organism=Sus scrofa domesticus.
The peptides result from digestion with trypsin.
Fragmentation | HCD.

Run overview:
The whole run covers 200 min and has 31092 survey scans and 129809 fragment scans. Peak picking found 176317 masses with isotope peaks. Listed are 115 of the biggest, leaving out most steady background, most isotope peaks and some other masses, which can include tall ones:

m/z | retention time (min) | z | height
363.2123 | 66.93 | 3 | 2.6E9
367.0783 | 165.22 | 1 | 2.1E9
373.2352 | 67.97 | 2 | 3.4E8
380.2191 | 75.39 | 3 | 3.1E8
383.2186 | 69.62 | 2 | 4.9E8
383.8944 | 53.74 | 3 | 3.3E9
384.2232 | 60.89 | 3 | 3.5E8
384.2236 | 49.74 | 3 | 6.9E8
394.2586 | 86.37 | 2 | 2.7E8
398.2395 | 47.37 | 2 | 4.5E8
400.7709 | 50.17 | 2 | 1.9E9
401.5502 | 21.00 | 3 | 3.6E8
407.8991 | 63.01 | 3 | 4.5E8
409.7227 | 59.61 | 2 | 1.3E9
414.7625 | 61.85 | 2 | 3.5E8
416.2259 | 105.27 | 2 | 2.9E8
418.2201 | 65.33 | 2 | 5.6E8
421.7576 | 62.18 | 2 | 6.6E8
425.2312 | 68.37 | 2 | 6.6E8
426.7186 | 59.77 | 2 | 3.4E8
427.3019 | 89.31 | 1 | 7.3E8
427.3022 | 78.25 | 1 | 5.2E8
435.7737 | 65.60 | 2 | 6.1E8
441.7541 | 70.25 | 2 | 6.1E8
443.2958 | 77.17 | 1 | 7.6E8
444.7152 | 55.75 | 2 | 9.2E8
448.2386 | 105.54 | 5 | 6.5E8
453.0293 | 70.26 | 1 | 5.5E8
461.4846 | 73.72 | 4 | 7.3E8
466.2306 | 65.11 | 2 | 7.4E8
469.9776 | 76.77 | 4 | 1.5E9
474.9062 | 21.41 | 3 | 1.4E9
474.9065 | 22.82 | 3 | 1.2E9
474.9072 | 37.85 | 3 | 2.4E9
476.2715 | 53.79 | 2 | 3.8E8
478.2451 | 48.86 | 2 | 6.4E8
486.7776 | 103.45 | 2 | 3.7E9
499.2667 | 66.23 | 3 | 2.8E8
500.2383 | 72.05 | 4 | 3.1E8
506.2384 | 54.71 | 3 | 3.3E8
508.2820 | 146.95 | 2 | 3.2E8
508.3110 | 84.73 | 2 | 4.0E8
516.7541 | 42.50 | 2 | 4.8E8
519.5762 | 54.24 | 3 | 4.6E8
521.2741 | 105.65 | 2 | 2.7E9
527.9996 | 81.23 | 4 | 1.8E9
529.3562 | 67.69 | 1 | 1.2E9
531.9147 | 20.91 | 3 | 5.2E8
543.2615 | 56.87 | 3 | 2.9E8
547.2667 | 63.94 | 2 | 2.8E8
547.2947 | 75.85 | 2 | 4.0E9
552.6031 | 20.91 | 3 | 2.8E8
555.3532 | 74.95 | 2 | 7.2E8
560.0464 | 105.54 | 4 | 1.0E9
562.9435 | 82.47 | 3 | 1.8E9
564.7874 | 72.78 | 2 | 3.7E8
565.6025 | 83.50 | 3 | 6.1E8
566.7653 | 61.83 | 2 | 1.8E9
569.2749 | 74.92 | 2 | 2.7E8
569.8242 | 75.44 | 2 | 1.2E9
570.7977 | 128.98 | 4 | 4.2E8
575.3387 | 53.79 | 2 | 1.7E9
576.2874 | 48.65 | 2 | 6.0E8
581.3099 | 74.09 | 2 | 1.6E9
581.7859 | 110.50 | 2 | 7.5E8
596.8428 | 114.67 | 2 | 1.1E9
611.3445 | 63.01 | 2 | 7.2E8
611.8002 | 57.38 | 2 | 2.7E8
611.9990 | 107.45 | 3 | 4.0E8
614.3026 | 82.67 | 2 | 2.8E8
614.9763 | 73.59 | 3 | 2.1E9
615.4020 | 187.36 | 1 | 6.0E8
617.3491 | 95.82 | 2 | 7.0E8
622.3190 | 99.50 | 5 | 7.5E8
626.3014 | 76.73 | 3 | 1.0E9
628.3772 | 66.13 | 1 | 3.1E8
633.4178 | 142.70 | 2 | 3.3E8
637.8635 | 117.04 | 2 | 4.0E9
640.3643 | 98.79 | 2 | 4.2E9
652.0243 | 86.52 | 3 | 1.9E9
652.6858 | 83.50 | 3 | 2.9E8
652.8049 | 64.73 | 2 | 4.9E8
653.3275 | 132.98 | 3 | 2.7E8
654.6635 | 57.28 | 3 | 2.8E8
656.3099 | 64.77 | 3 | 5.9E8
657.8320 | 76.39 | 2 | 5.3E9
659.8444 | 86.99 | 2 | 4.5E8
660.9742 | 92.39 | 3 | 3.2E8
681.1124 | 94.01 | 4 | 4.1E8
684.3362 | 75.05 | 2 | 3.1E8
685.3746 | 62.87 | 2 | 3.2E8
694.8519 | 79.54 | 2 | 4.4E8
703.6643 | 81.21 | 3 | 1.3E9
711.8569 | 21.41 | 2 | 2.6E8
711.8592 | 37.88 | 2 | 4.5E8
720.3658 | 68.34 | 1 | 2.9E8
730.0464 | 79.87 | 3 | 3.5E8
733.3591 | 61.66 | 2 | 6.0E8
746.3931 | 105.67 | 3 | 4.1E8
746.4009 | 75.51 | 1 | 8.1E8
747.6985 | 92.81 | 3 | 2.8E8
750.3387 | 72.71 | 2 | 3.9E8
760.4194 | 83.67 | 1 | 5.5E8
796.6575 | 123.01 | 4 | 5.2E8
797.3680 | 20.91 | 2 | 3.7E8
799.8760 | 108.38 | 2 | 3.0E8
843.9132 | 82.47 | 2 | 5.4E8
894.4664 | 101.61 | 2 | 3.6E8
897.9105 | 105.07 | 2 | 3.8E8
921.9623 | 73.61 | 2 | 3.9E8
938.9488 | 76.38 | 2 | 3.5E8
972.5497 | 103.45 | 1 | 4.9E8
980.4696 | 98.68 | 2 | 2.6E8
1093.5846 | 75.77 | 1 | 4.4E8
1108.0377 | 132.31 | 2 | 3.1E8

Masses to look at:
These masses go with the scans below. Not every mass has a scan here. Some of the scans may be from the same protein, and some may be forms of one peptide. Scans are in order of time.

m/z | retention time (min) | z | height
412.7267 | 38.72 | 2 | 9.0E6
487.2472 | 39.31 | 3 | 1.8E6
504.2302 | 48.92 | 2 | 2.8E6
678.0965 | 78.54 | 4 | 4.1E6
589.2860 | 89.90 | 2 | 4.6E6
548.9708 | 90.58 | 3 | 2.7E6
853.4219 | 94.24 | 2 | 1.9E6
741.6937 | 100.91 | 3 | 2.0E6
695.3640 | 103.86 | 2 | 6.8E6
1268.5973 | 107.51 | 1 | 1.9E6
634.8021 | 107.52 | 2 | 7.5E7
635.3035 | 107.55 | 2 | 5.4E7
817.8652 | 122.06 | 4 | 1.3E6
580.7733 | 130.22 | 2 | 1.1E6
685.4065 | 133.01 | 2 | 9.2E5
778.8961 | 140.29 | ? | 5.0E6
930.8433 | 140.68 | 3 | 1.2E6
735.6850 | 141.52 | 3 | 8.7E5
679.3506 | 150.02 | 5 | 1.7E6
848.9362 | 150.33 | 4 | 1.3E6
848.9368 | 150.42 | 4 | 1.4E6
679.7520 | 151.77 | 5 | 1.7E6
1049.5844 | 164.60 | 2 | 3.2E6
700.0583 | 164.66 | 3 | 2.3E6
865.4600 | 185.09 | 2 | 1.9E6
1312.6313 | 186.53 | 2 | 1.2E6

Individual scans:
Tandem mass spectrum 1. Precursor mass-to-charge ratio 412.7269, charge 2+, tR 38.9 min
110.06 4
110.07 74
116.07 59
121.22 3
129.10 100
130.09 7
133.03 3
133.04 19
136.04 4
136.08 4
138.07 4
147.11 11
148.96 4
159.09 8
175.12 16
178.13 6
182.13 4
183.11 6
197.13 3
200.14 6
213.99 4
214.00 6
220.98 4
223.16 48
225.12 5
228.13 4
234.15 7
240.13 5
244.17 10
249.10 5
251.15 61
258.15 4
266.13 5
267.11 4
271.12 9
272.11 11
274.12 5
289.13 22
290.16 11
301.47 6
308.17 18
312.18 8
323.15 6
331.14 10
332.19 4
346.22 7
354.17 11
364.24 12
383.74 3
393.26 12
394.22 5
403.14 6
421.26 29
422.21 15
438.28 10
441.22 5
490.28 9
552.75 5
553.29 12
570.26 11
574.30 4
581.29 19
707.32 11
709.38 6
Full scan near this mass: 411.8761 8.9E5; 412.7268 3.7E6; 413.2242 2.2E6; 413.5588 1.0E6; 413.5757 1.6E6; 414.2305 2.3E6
Ranked matches:
1) HLGLC(+57.02)KP (confidence 95%)
Protein: Pulmonary surfactant-associated protein B (SFTPB, A0A4X1W031)
Fragment assignments:
110.07  imm(H)
116.07  y1
133.04  imm(C(cam))
223.16  a2
244.17  y2
251.15  b2
274.12  internal LC(+57.02)
289.13  internal C(+57.02)K
290.16  b3-H2O
308.17  b3
331.14  internal GLC(+57.02)
393.26  a4
421.26  b4
574.30  y5
581.29  b5
709.38  b6

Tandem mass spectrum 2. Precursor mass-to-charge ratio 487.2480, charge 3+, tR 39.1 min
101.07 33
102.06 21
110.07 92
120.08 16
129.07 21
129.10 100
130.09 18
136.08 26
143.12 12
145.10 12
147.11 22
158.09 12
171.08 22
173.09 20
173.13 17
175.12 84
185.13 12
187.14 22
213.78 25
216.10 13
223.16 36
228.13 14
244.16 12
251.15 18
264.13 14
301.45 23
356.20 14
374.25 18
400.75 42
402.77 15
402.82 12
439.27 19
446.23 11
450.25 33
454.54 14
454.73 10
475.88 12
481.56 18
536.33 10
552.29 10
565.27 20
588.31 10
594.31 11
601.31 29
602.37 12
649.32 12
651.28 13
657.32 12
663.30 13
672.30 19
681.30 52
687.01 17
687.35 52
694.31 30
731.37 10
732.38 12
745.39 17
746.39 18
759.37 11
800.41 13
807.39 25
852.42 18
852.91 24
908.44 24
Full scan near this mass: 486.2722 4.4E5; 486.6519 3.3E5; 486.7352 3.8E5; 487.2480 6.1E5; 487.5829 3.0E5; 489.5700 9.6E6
Ranked matches:
1) KSQAHTLEDFQR (confidence 99%)
Protein: 3-hydroxyacyl-CoA dehydrogenase type-2 (HSD17B10, A0A8D1WB63)
Fragment assignments:
101.07  imm(Q)
102.06  imm(E)
110.07  imm(H)
120.08  imm(F)
158.09  y1-NH3
175.12  y1
450.25  y3
454.73  y7^2
481.56  precursor-NH3^3
552.29  b5
565.27  y4
657.32  y11-H2O^2
694.31  y5
807.39  y6
908.44  y7

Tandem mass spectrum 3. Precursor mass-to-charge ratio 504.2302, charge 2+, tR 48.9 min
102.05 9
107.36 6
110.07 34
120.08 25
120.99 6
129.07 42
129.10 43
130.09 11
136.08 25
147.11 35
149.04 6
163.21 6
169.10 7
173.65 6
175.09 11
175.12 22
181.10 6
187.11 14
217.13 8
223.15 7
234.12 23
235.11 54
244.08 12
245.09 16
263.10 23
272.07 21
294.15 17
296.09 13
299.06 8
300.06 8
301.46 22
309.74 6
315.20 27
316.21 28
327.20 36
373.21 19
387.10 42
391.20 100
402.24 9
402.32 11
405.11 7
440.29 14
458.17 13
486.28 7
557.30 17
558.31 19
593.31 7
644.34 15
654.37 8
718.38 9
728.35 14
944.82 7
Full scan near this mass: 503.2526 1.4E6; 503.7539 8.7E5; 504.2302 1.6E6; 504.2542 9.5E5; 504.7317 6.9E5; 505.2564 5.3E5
Ranked matches:
1) EC(+57.02)DVLPM(+15.99)K (confidence 85%)
Protein: Pulmonary surfactant-associated protein B (SFTPB, A0A4X1W031)
Fragment assignments:
102.05  a1
129.10  y1-H2O
130.09  y1-NH3
147.11  y1
272.07  b2-H2O
294.15  y2
327.20  y3-CH4SO
387.10  b3-H2O
391.20  y3
405.11  b3
440.29  y4-CH4SO
486.28  y4-H2O
718.38  y6

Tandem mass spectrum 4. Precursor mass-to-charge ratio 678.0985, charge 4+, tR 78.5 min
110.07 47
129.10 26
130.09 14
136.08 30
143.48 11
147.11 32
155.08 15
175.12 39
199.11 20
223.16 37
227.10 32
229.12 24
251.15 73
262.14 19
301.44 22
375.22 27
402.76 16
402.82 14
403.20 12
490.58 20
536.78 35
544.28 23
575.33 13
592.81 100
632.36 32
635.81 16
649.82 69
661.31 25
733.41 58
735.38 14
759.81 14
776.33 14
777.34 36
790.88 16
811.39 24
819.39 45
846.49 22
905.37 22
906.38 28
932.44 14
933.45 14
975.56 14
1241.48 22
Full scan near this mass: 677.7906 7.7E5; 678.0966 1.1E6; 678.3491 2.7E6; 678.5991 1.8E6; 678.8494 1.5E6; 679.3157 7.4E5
Ranked matches:
1) HLGLC(+57.02)KPEHPEPGQGPELTGSLLDK (confidence 99%)
Protein: Pulmonary surfactant-associated protein B (SFTPB, A0A4X1W031)
Fragment assignments:
110.07  imm(H)
129.10  y1-H2O
130.09  y1-NH3
147.11  y1
155.08  internal PG
199.11  internal PE-CO
223.16  a2
227.10  internal PE
229.12  internal LD
251.15  b2
262.14  y2
375.22  y3
575.33  y5
632.36  y6
649.82  b11^2
733.41  y7
790.88  b14^2
819.39  b15^2
846.49  y8
932.44  b17^2

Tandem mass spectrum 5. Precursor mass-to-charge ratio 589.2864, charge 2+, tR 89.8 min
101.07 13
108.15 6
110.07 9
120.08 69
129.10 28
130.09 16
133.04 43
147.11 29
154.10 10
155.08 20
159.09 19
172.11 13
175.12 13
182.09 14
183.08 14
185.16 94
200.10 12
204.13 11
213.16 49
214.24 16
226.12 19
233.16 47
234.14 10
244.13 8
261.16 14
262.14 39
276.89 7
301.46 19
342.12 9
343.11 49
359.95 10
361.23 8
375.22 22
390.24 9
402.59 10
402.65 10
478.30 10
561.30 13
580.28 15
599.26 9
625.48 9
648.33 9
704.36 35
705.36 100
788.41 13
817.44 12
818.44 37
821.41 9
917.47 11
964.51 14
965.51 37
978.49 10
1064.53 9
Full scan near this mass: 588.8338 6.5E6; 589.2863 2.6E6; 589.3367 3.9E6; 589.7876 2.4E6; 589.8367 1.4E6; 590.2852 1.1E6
Ranked matches:
1) QAC(+57.02)LGSWLDK (confidence 99%)
Protein: Pulmonary surfactant-associated protein B (SFTPB, A0A4X1W031)
Fragment assignments:
101.07  a1
129.10  y1-H2O
130.09  y1-NH3
133.04  imm(C(cam))
147.11  y1
159.09  imm(W)
172.11  a2
182.09  b2-H2O
183.08  b2-NH3
200.10  b2
244.13  y2-H2O
262.14  y2
342.12  b3-H2O
343.11  b3-NH3
375.22  y3
561.30  y4
580.28  precursor-H2O^2
599.26  b6-H2O
648.33  y5
705.36  y6
818.44  y7

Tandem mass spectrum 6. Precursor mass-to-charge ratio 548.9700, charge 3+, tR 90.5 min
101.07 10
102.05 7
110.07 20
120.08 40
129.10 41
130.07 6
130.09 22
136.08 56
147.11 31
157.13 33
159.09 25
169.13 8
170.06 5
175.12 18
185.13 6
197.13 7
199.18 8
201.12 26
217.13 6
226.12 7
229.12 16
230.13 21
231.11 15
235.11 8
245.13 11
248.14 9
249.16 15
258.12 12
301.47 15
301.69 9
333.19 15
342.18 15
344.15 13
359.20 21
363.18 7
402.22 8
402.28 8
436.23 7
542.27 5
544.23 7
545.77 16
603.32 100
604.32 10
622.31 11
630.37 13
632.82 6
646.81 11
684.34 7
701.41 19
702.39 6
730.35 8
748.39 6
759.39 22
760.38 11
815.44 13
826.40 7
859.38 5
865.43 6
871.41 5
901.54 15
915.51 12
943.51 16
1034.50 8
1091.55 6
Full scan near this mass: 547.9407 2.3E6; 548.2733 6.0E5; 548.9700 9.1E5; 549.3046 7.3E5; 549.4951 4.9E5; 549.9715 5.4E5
Ranked matches:
1) VRNFLANQVPFPSR (confidence 99%)
Protein: 3-hydroxyacyl-CoA dehydrogenase type-2 (HSD17B10, A0A8D1WB63)
Fragment assignments:
101.07  imm(Q)
120.08  b2-NH3^2
175.12  y1
245.13  y2-NH3
342.18  y3-NH3
359.20  y3
603.32  y5
630.37  b5
701.41  b6
702.39  y6
815.44  b7
943.51  b8

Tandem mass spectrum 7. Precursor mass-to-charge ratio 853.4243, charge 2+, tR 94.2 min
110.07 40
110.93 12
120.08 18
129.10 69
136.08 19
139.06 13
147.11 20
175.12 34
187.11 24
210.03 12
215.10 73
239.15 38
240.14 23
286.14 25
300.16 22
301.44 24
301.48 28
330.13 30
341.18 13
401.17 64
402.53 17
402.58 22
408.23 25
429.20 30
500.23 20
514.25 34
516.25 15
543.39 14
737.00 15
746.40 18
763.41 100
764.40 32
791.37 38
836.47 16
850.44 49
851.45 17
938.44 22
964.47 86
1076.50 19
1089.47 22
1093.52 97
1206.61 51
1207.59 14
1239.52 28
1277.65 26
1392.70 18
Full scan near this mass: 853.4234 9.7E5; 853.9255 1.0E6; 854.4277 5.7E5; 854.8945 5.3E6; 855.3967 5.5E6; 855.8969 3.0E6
Ranked matches:
1) VDVDALENSPGATYVR (confidence 99%)
Protein: Signal recognition particle subunit SRP72 (A0A480Y0W3)
Fragment assignments:
136.08  imm(Y)
175.12  y1
187.11  a2
215.10  b2
286.14  internal VDA
300.16  internal DAL
330.13  internal DVD
401.17  internal DVDA
429.20  b4
500.23  b5
746.40  y7-NH3
763.41  y7
850.44  y8
964.47  y9
1076.50  y10-NH3
1093.52  y10
1206.61  y11
1277.65  y12
1392.70  y13

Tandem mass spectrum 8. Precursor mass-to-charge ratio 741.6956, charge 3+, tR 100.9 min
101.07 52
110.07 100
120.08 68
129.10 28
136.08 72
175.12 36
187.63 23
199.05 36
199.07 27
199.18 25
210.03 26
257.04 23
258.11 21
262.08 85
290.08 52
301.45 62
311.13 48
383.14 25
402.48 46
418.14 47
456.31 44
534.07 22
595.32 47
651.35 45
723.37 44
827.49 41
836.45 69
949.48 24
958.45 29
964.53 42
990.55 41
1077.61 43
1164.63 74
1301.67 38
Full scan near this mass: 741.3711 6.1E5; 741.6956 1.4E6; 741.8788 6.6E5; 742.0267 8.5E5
Ranked matches:
1) C(+57.02)EQFVEQHSLQLQSFVSR via the M+1 peak (confidence 99%)
Protein: Pulmonary surfactant-associated protein B (SFTPB, A0A4X1W031)
Fragment assignments:
101.07  imm(Q)
110.07  imm(H)
120.08  imm(F)
175.12  y1
258.11  internal EQ
262.08  a2
290.08  b2
418.14  b3
595.32  y5
651.35  y11^2
723.37  y6
836.45  y7
964.53  y8
1077.61  y9
1164.63  y10
1301.67  y11

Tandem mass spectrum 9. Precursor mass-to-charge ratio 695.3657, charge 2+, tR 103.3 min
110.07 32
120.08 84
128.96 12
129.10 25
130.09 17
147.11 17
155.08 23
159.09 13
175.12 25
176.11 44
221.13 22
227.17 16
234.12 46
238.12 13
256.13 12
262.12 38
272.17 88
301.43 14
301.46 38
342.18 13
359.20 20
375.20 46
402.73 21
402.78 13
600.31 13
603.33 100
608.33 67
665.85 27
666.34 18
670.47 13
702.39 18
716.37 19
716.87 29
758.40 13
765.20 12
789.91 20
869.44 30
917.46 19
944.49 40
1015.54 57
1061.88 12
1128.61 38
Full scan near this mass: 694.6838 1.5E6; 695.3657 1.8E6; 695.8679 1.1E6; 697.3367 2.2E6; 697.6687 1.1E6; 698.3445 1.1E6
Relative to scan 6, the neutral mass is about 255.17 Da lighter. The peaks in common include scan 6's y1, y3, y5 and y6. Shifted by that mass: scan 6's b5 to 375.20 (b3 here).
Ranked matches:
1) NFLANQVPFPSR (confidence 99%)
Protein: 3-hydroxyacyl-CoA dehydrogenase type-2 (HSD17B10, A0A8D1WB63)
Fragment assignments:
120.08  imm(F)
175.12  y1
234.12  a2
262.12  b2
342.18  y3-NH3
359.20  y3
375.20  b3
603.33  y5
702.39  y6
944.49  y8
1015.54  y9
1128.61  y10

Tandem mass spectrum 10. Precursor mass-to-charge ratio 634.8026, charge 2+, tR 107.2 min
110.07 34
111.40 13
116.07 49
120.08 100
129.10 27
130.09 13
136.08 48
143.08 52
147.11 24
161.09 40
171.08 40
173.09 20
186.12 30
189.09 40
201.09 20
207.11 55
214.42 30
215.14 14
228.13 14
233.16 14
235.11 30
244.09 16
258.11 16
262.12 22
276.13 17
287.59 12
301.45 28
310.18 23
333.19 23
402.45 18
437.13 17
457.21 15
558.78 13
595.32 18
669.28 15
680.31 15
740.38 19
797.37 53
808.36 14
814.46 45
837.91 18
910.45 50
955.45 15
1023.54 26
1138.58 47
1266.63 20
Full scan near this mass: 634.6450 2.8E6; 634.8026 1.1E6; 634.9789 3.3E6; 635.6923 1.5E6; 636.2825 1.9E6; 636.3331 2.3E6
Ranked matches:
1) EAIFQDTMWK (confidence 99%)
Protein: Pulmonary surfactant-associated protein B (SFTPB, A0A4X1W031)
Fragment assignments:
120.08  imm(F)
129.10  y1-H2O
130.09  y1-NH3
147.11  y1
173.09  a2
201.09  b2
333.19  y2
680.31  y5
808.36  y6
955.45  y7
Apparently also in the isolation window: STSFNVQDLLSDREYK (3+), giving b2 189.09, y2 310.18, y4 595.32, y6 797.37, y8 1023.54, y9 1138.58, y10 1266.63

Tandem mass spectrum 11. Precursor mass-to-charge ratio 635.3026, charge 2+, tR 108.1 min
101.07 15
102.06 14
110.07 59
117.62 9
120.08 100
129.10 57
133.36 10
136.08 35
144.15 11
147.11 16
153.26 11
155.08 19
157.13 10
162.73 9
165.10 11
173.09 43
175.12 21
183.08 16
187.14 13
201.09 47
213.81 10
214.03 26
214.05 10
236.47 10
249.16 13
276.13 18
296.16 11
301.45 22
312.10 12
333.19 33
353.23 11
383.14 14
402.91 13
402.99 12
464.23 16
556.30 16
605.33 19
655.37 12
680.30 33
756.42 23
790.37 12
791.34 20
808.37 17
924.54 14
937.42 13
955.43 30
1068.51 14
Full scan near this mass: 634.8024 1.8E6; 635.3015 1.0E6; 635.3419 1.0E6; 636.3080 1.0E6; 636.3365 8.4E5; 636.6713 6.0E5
Ranked matches:
1) EAIFQDTMWK via the M+1 peak (confidence 99%)
Protein: Pulmonary surfactant-associated protein B (SFTPB, A0A4X1W031)
Fragment assignments:
101.07  imm(Q)
102.06  a1
120.08  imm(F)
129.10  y1-H2O
147.11  y1
173.09  a2
183.08  b2-H2O
201.09  b2
276.13  internal FQ
296.16  b3-H2O
333.19  y2
464.23  y3
680.30  y5
790.37  y6-H2O
791.34  y6-NH3
808.37  y6
937.42  y7-H2O
955.43  y7
1068.51  y8

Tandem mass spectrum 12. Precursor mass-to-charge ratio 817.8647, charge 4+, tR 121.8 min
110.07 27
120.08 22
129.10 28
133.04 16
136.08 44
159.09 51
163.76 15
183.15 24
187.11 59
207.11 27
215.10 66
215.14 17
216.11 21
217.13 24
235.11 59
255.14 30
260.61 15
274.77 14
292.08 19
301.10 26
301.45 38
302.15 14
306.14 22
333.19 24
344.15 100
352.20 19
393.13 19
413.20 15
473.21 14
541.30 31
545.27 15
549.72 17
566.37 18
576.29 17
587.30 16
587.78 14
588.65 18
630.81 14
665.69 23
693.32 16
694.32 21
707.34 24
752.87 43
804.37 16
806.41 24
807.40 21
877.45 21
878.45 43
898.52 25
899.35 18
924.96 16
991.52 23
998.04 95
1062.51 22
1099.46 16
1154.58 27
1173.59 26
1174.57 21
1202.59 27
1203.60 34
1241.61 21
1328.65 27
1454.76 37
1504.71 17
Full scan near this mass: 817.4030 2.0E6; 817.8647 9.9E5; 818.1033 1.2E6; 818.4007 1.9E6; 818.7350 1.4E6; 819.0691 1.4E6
Ranked matches:
1) GWDAHTAC(+57.02)QALGTC(+57.02)MTPFSPLQC(+57.02)VHSPHV via the M+3 peak (confidence 85%)
2) GWDAHTAC(+57.02)Q(+0.98)ALGTC(+57.02)MTPFSPLQC(+57.02)VHSPHV via the M+2 peak (confidence 5%)
Either deamidation, or the instrument picked a heavier isotope.
Protein: Pulmonary surfactant-associated protein B (SFTPB, A0A4X1W031)
Fragment assignments under the best match:
110.07  imm(H)
120.08  imm(F)
133.04  imm(C(cam))
159.09  imm(W)
216.11  a2
255.14  y2
352.20  y3
549.72  b10^2
576.29  y5
587.30  y10^2
630.81  y11^2
752.87  y13^2
899.35  b8
1173.59  y10
1504.71  y13

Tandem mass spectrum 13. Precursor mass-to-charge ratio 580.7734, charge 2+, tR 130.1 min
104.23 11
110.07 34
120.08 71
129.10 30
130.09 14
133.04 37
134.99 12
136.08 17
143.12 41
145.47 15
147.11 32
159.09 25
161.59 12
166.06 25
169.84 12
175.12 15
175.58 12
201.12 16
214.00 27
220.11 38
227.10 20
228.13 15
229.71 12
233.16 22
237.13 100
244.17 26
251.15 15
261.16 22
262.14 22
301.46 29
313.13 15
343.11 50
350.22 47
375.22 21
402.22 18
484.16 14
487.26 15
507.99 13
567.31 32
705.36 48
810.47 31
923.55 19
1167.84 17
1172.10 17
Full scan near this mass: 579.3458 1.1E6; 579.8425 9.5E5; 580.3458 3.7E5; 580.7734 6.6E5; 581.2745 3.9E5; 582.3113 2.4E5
Relative to scan 5, this peptide measures about 17.03 Da lighter. Shared peaks include that scan's y1, y2, y3 and y6.
Ranked matches:
1) (-17.03)-QAC(+57.02)LGSWLDK (confidence 99%)
Protein: Pulmonary surfactant-associated protein B (SFTPB, A0A4X1W031)
Fragment assignments:
129.10  y1-H2O
130.09  y1-NH3
133.04  imm(C(cam))
147.11  y1
159.09  imm(W)
262.14  y2
343.11  b3
375.22  y3
705.36  y6

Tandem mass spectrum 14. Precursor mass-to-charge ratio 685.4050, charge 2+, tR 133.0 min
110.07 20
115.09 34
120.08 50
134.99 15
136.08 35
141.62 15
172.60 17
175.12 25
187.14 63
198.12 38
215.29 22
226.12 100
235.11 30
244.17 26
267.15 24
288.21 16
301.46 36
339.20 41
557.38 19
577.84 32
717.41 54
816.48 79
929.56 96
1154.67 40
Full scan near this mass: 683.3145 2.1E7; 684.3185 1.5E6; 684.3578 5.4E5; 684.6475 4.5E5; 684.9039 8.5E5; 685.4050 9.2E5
Ranked matches:
1) TLPQLVC(+57.02)GLVLR via the M+1 peak (confidence 99%)
Protein: Pulmonary surfactant-associated protein B (SFTPB, A0A4X1W031)
Fragment assignments:
175.12  y1
187.14  a2
198.12  internal PQ-CO
226.12  internal PQ
288.21  y2
339.20  internal LPQ
557.38  y5
577.84  y10^2
717.41  y6
816.48  y7
929.56  y8
1154.67  y10

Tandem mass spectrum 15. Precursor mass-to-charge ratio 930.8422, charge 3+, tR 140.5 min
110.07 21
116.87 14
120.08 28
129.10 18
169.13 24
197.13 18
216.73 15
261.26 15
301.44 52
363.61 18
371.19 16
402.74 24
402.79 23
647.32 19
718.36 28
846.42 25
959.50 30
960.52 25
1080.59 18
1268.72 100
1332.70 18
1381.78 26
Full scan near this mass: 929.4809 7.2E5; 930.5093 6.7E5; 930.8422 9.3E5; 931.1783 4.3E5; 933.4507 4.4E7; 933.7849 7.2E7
Ranked matches:
1) ISTSLQSQSPQHLLPVLIQAAQLC(+57.02)R via the M+2 peak (confidence 75%)
2) ISTSLQSQSPQ(+0.98)HLLPVLIQAAQLC(+57.02)R via the M+1 peak (confidence 5%)
3) ISTSLQSQ(+0.98)SPQHLLPVLIQAAQLC(+57.02)R via the M+1 peak (confidence 5%)
Either deamidation, or the instrument picked a heavier isotope.
Protein: Signal recognition particle subunit SRP72 (A0A480Y0W3)
Fragment assignments under the best match:
110.07  imm(H)
169.13  internal PV-CO
197.13  internal PV
371.19  b4-H2O
647.32  y5
718.36  y6
846.42  y7
959.50  y8
1268.72  y11
1381.78  y12

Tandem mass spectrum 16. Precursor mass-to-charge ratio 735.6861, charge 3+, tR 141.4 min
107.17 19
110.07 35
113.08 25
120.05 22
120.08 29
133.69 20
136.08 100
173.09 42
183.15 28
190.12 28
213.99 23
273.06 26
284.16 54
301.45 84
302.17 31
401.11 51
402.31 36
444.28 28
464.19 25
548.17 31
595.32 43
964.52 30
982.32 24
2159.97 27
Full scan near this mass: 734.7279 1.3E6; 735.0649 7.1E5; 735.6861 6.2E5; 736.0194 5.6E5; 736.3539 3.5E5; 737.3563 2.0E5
Ranked matches:
1) C(+39.99)EQFVEQHSLQLQSFVSR (confidence 40%)
Protein: Pulmonary surfactant-associated protein B (SFTPB, A0A4X1W031), if the peptide is right
Fragment assignments:
110.07  imm(H)
120.08  imm(F)
273.06  b2
401.11  b3
548.17  b4
595.32  y5
964.52  y8

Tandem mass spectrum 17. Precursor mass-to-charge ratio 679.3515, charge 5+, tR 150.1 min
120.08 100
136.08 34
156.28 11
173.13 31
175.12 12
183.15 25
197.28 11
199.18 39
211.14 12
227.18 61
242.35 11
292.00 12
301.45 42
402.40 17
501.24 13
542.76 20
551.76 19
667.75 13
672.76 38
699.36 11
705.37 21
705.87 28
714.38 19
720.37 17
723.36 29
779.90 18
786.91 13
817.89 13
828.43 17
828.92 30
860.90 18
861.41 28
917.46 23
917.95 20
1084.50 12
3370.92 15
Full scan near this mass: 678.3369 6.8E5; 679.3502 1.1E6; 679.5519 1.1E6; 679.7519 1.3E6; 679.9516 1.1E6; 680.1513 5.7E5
Ranked matches:
1) LLVPQC(+57.02)HHLLDTYFPLVVDHFQSQMNLK (confidence 60%)
Protein: Pulmonary surfactant-associated protein B (SFTPB, A0A4X1W031), if the peptide is right
Fragment assignments:
120.08  imm(F)
136.08  imm(Y)
183.15  internal PL-CO
199.18  a2
211.14  internal PL
227.18  b2
705.37  b12-H2O^2
705.87  b12-NH3^2
714.38  b12^2
720.37  y6
723.36  y12^2
779.90  y13^2
786.91  b13-H2O^2
828.43  y14^2

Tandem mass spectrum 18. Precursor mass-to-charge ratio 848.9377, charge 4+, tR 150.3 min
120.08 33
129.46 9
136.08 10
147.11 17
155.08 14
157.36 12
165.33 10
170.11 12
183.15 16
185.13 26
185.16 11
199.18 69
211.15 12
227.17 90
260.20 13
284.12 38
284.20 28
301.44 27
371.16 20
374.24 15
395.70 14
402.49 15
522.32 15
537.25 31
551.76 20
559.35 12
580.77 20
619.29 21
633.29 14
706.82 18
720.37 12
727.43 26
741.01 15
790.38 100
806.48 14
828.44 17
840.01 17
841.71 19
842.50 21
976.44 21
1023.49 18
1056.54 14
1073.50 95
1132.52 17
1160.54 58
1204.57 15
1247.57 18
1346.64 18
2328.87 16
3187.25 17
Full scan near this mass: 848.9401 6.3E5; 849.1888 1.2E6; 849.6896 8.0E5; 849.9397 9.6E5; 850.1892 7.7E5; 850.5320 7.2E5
Ranked matches:
1) LLVPQC(+57.02)HHLLDTYFPLVVDHFQSQMNLK (confidence 90%)
Protein: Pulmonary surfactant-associated protein B (SFTPB, A0A4X1W031)
Fragment assignments:
120.08  imm(F)
136.08  imm(Y)
147.11  y1
199.18  a2
227.17  b2
260.20  y2
374.24  y3
720.37  y6
828.44  y14^2
1247.57  y10
1346.64  y11

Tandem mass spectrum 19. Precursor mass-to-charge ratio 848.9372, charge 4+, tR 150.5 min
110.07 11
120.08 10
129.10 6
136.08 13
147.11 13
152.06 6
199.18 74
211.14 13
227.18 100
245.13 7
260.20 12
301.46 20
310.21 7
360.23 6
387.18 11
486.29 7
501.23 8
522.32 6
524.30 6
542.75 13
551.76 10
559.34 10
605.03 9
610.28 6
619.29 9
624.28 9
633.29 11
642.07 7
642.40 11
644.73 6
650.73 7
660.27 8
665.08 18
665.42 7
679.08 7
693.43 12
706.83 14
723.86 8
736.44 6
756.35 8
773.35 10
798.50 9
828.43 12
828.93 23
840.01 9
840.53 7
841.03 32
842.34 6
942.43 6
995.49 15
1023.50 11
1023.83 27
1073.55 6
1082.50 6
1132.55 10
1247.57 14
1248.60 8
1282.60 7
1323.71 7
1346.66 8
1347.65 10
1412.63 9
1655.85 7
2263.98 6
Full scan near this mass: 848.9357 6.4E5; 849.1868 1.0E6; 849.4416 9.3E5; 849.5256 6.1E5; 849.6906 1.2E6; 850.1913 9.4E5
The same precursor as scan 18 and at about the same time. Recurring here: that scan's b2, y1, y2, y10, y11 and y14^2.
Ranked matches:
1) LLVPQC(+57.02)HHLLDTYFPLVVDHFQSQMNLK (confidence 90%)
Protein: Pulmonary surfactant-associated protein B (SFTPB, A0A4X1W031)
Fragment assignments:
110.07  imm(H)
120.08  imm(F)
129.10  y1-H2O
136.08  imm(Y)
147.11  y1
199.18  a2
227.18  b2
260.20  y2
310.21  internal LVP
660.27  internal PQC(+57.02)HH
773.35  internal PQC(+57.02)HHL
828.43  y14^2
828.93  y14^2 iso1
995.49  y8
1132.55  y9
1247.57  y10
1346.66  y11
1655.85  y14

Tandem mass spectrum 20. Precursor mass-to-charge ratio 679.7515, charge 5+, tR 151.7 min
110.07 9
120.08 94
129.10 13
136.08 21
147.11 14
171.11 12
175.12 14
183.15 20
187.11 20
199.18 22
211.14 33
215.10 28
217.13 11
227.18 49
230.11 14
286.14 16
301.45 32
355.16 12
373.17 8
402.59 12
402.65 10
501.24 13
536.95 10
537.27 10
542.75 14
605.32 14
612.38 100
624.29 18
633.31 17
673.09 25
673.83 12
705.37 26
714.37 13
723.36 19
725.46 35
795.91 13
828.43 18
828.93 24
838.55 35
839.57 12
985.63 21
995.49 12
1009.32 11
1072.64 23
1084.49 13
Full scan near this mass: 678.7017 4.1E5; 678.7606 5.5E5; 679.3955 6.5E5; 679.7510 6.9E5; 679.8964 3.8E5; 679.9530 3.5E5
Ranked matches:
1) LLVPQC(+57.02)HHLLDTYFPLVVDHFQSQMNLK via the M+2 peak (confidence 90%)
Protein: Pulmonary surfactant-associated protein B (SFTPB, A0A4X1W031)
Fragment assignments:
110.07  imm(H)
120.08  imm(F)
129.10  y1-H2O
136.08  imm(Y)
147.11  y1
199.18  a2
227.18  b2
624.29  y10^2
673.83  y11^2
705.37  b12-H2O^2
714.37  b12^2
723.36  y12^2
795.91  b13^2
828.43  y14^2
828.93  y14^2 iso1
995.49  y8

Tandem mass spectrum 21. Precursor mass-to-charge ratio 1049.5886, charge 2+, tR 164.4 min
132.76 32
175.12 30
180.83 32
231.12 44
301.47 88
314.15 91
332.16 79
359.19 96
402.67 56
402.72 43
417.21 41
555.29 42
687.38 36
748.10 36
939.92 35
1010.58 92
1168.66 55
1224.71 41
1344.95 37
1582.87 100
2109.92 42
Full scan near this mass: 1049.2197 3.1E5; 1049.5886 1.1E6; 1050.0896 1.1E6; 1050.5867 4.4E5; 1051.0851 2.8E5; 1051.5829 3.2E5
Ranked matches:
1) VMTIAPGLFGTPLLNTLPDK (confidence 90%)
Protein: 3-hydroxyacyl-CoA dehydrogenase type-2 (HSD17B10, A0A8D1WB63)
Fragment assignments:
231.12  b2
314.15  b3-H2O
332.16  b3
359.19  y3
687.38  y6
1010.58  y9
1168.66  y11
1582.87  y15

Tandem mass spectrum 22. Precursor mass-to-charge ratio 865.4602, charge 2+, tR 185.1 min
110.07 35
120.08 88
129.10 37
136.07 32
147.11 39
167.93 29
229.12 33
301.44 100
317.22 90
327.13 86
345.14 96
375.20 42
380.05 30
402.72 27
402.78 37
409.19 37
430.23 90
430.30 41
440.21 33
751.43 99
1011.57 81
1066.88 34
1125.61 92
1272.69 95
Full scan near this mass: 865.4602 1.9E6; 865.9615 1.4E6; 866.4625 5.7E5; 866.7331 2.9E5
Ranked matches:
1) AGTDIFNFLSSFIGLK (confidence 99%)
Protein: Apolipoprotein A-II (APOA2, A0A4X1VK69)
Fragment assignments:
120.08  imm(F)
129.10  y1-H2O
147.11  y1
229.12  internal DI
317.22  y3
327.13  b4-H2O
345.14  b4
409.19  internal FNF
430.30  y4
440.21  b5-H2O
751.43  y7
1011.57  y9
1125.61  y10
1272.69  y11

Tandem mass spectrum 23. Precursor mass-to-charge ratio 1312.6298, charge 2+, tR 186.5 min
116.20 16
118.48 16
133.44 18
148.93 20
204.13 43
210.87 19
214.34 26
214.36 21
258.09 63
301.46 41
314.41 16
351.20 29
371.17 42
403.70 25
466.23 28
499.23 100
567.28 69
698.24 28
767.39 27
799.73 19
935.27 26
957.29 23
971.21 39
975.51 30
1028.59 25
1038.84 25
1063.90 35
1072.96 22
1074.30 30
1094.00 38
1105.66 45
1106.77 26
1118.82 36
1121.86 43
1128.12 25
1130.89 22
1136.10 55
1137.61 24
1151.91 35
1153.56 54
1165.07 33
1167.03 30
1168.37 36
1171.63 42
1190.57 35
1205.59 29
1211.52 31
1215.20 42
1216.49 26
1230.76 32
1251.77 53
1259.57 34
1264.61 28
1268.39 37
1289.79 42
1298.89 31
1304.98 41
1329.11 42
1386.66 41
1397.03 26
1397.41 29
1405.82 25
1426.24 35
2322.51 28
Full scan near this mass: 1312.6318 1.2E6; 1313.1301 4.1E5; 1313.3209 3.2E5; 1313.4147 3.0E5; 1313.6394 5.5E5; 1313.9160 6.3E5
Ranked matches:
1) (-17.03)-QAEEPC(+57.02)LQSLVSQYLQTVTDFGK (confidence 90%)
Protein: Apolipoprotein A-II (APOA2, A0A4X1VK69)
Fragment assignments:
204.13  y2
351.20  y3
466.23  y4
567.28  y5
698.24  b6
767.39  y7
1386.66  y12

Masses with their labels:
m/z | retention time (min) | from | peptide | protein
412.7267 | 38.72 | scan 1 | HLGLC(+57.02)KP | SFTPB
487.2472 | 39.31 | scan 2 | KSQAHTLEDFQR | HSD17B10
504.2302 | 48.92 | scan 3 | EC(+57.02)DVLPM(+15.99)K | SFTPB
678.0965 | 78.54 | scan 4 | HLGLC(+57.02)KPEHPEPGQGPELTGSLLDK | SFTPB
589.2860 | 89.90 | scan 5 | QAC(+57.02)LGSWLDK | SFTPB
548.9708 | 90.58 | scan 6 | VRNFLANQVPFPSR | HSD17B10
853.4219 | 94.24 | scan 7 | VDVDALENSPGATYVR | Signal recognition particle subunit SRP72 (A0A480Y0W3)
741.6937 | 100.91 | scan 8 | C(+57.02)EQFVEQHSLQLQSFVSR via the M+1 peak | SFTPB
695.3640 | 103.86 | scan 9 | NFLANQVPFPSR | HSD17B10
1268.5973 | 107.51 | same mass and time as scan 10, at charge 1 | EAIFQDTMWK | SFTPB
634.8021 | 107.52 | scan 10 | EAIFQDTMWK | SFTPB
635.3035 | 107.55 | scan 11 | EAIFQDTMWK via the M+1 peak | SFTPB
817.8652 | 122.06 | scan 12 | GWDAHTAC(+57.02)QALGTC(+57.02)MTPFSPLQC(+57.02)VHSPHV via the M+3 peak | SFTPB
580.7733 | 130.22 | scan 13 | (-17.03)-QAC(+57.02)LGSWLDK | SFTPB
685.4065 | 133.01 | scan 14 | TLPQLVC(+57.02)GLVLR via the M+1 peak | SFTPB
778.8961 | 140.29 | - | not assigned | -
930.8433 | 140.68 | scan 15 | ISTSLQSQSPQHLLPVLIQAAQLC(+57.02)R via the M+2 peak (uncertain) | Signal recognition particle subunit SRP72 (A0A480Y0W3)
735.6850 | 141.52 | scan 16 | C(+39.99)EQFVEQHSLQLQSFVSR (only a guess) | SFTPB, if the peptide is right
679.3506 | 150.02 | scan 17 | LLVPQC(+57.02)HHLLDTYFPLVVDHFQSQMNLK (uncertain) | SFTPB, if the peptide is right
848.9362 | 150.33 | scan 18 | LLVPQC(+57.02)HHLLDTYFPLVVDHFQSQMNLK | SFTPB
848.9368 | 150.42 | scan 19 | LLVPQC(+57.02)HHLLDTYFPLVVDHFQSQMNLK | SFTPB
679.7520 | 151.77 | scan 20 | LLVPQC(+57.02)HHLLDTYFPLVVDHFQSQMNLK via the M+2 peak | SFTPB
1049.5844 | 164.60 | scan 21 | VMTIAPGLFGTPLLNTLPDK | HSD17B10
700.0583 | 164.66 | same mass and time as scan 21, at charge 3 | VMTIAPGLFGTPLLNTLPDK | HSD17B10
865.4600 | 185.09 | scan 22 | AGTDIFNFLSSFIGLK | APOA2
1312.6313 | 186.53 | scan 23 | (-17.03)-QAEEPC(+57.02)LQSLVSQYLQTVTDFGK | APOA2

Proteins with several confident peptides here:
- Scans 1, 3, 4, 5, 8, 10, 11, 12, 13, 14, 18, 19 and 20: 9 peptides of Pulmonary surfactant-associated protein B (SFTPB, A0A4X1W031). These scans cover residues 95-104, 109-144, 149-173, 263-274, 321-330 and 333-379 of its 379 residues. Scans 16 and 17 may belong here too.
- Scans 2, 6, 9 and 21: 4 peptides of 3-hydroxyacyl-CoA dehydrogenase type-2 (HSD17B10, A0A8D1WB63). These scans cover residues 137-148 and 225-258 of its 293 residues.
- Scans 7 and 15: 2 peptides of Signal recognition particle subunit SRP72 (A0A480Y0W3). These scans cover residues 344-368 and 534-549 of its 689 residues.
- Scans 22 and 23: 2 peptides of Apolipoprotein A-II (APOA2, A0A4X1VK69). These scans cover residues 24-46 and 79-94 of its 100 residues.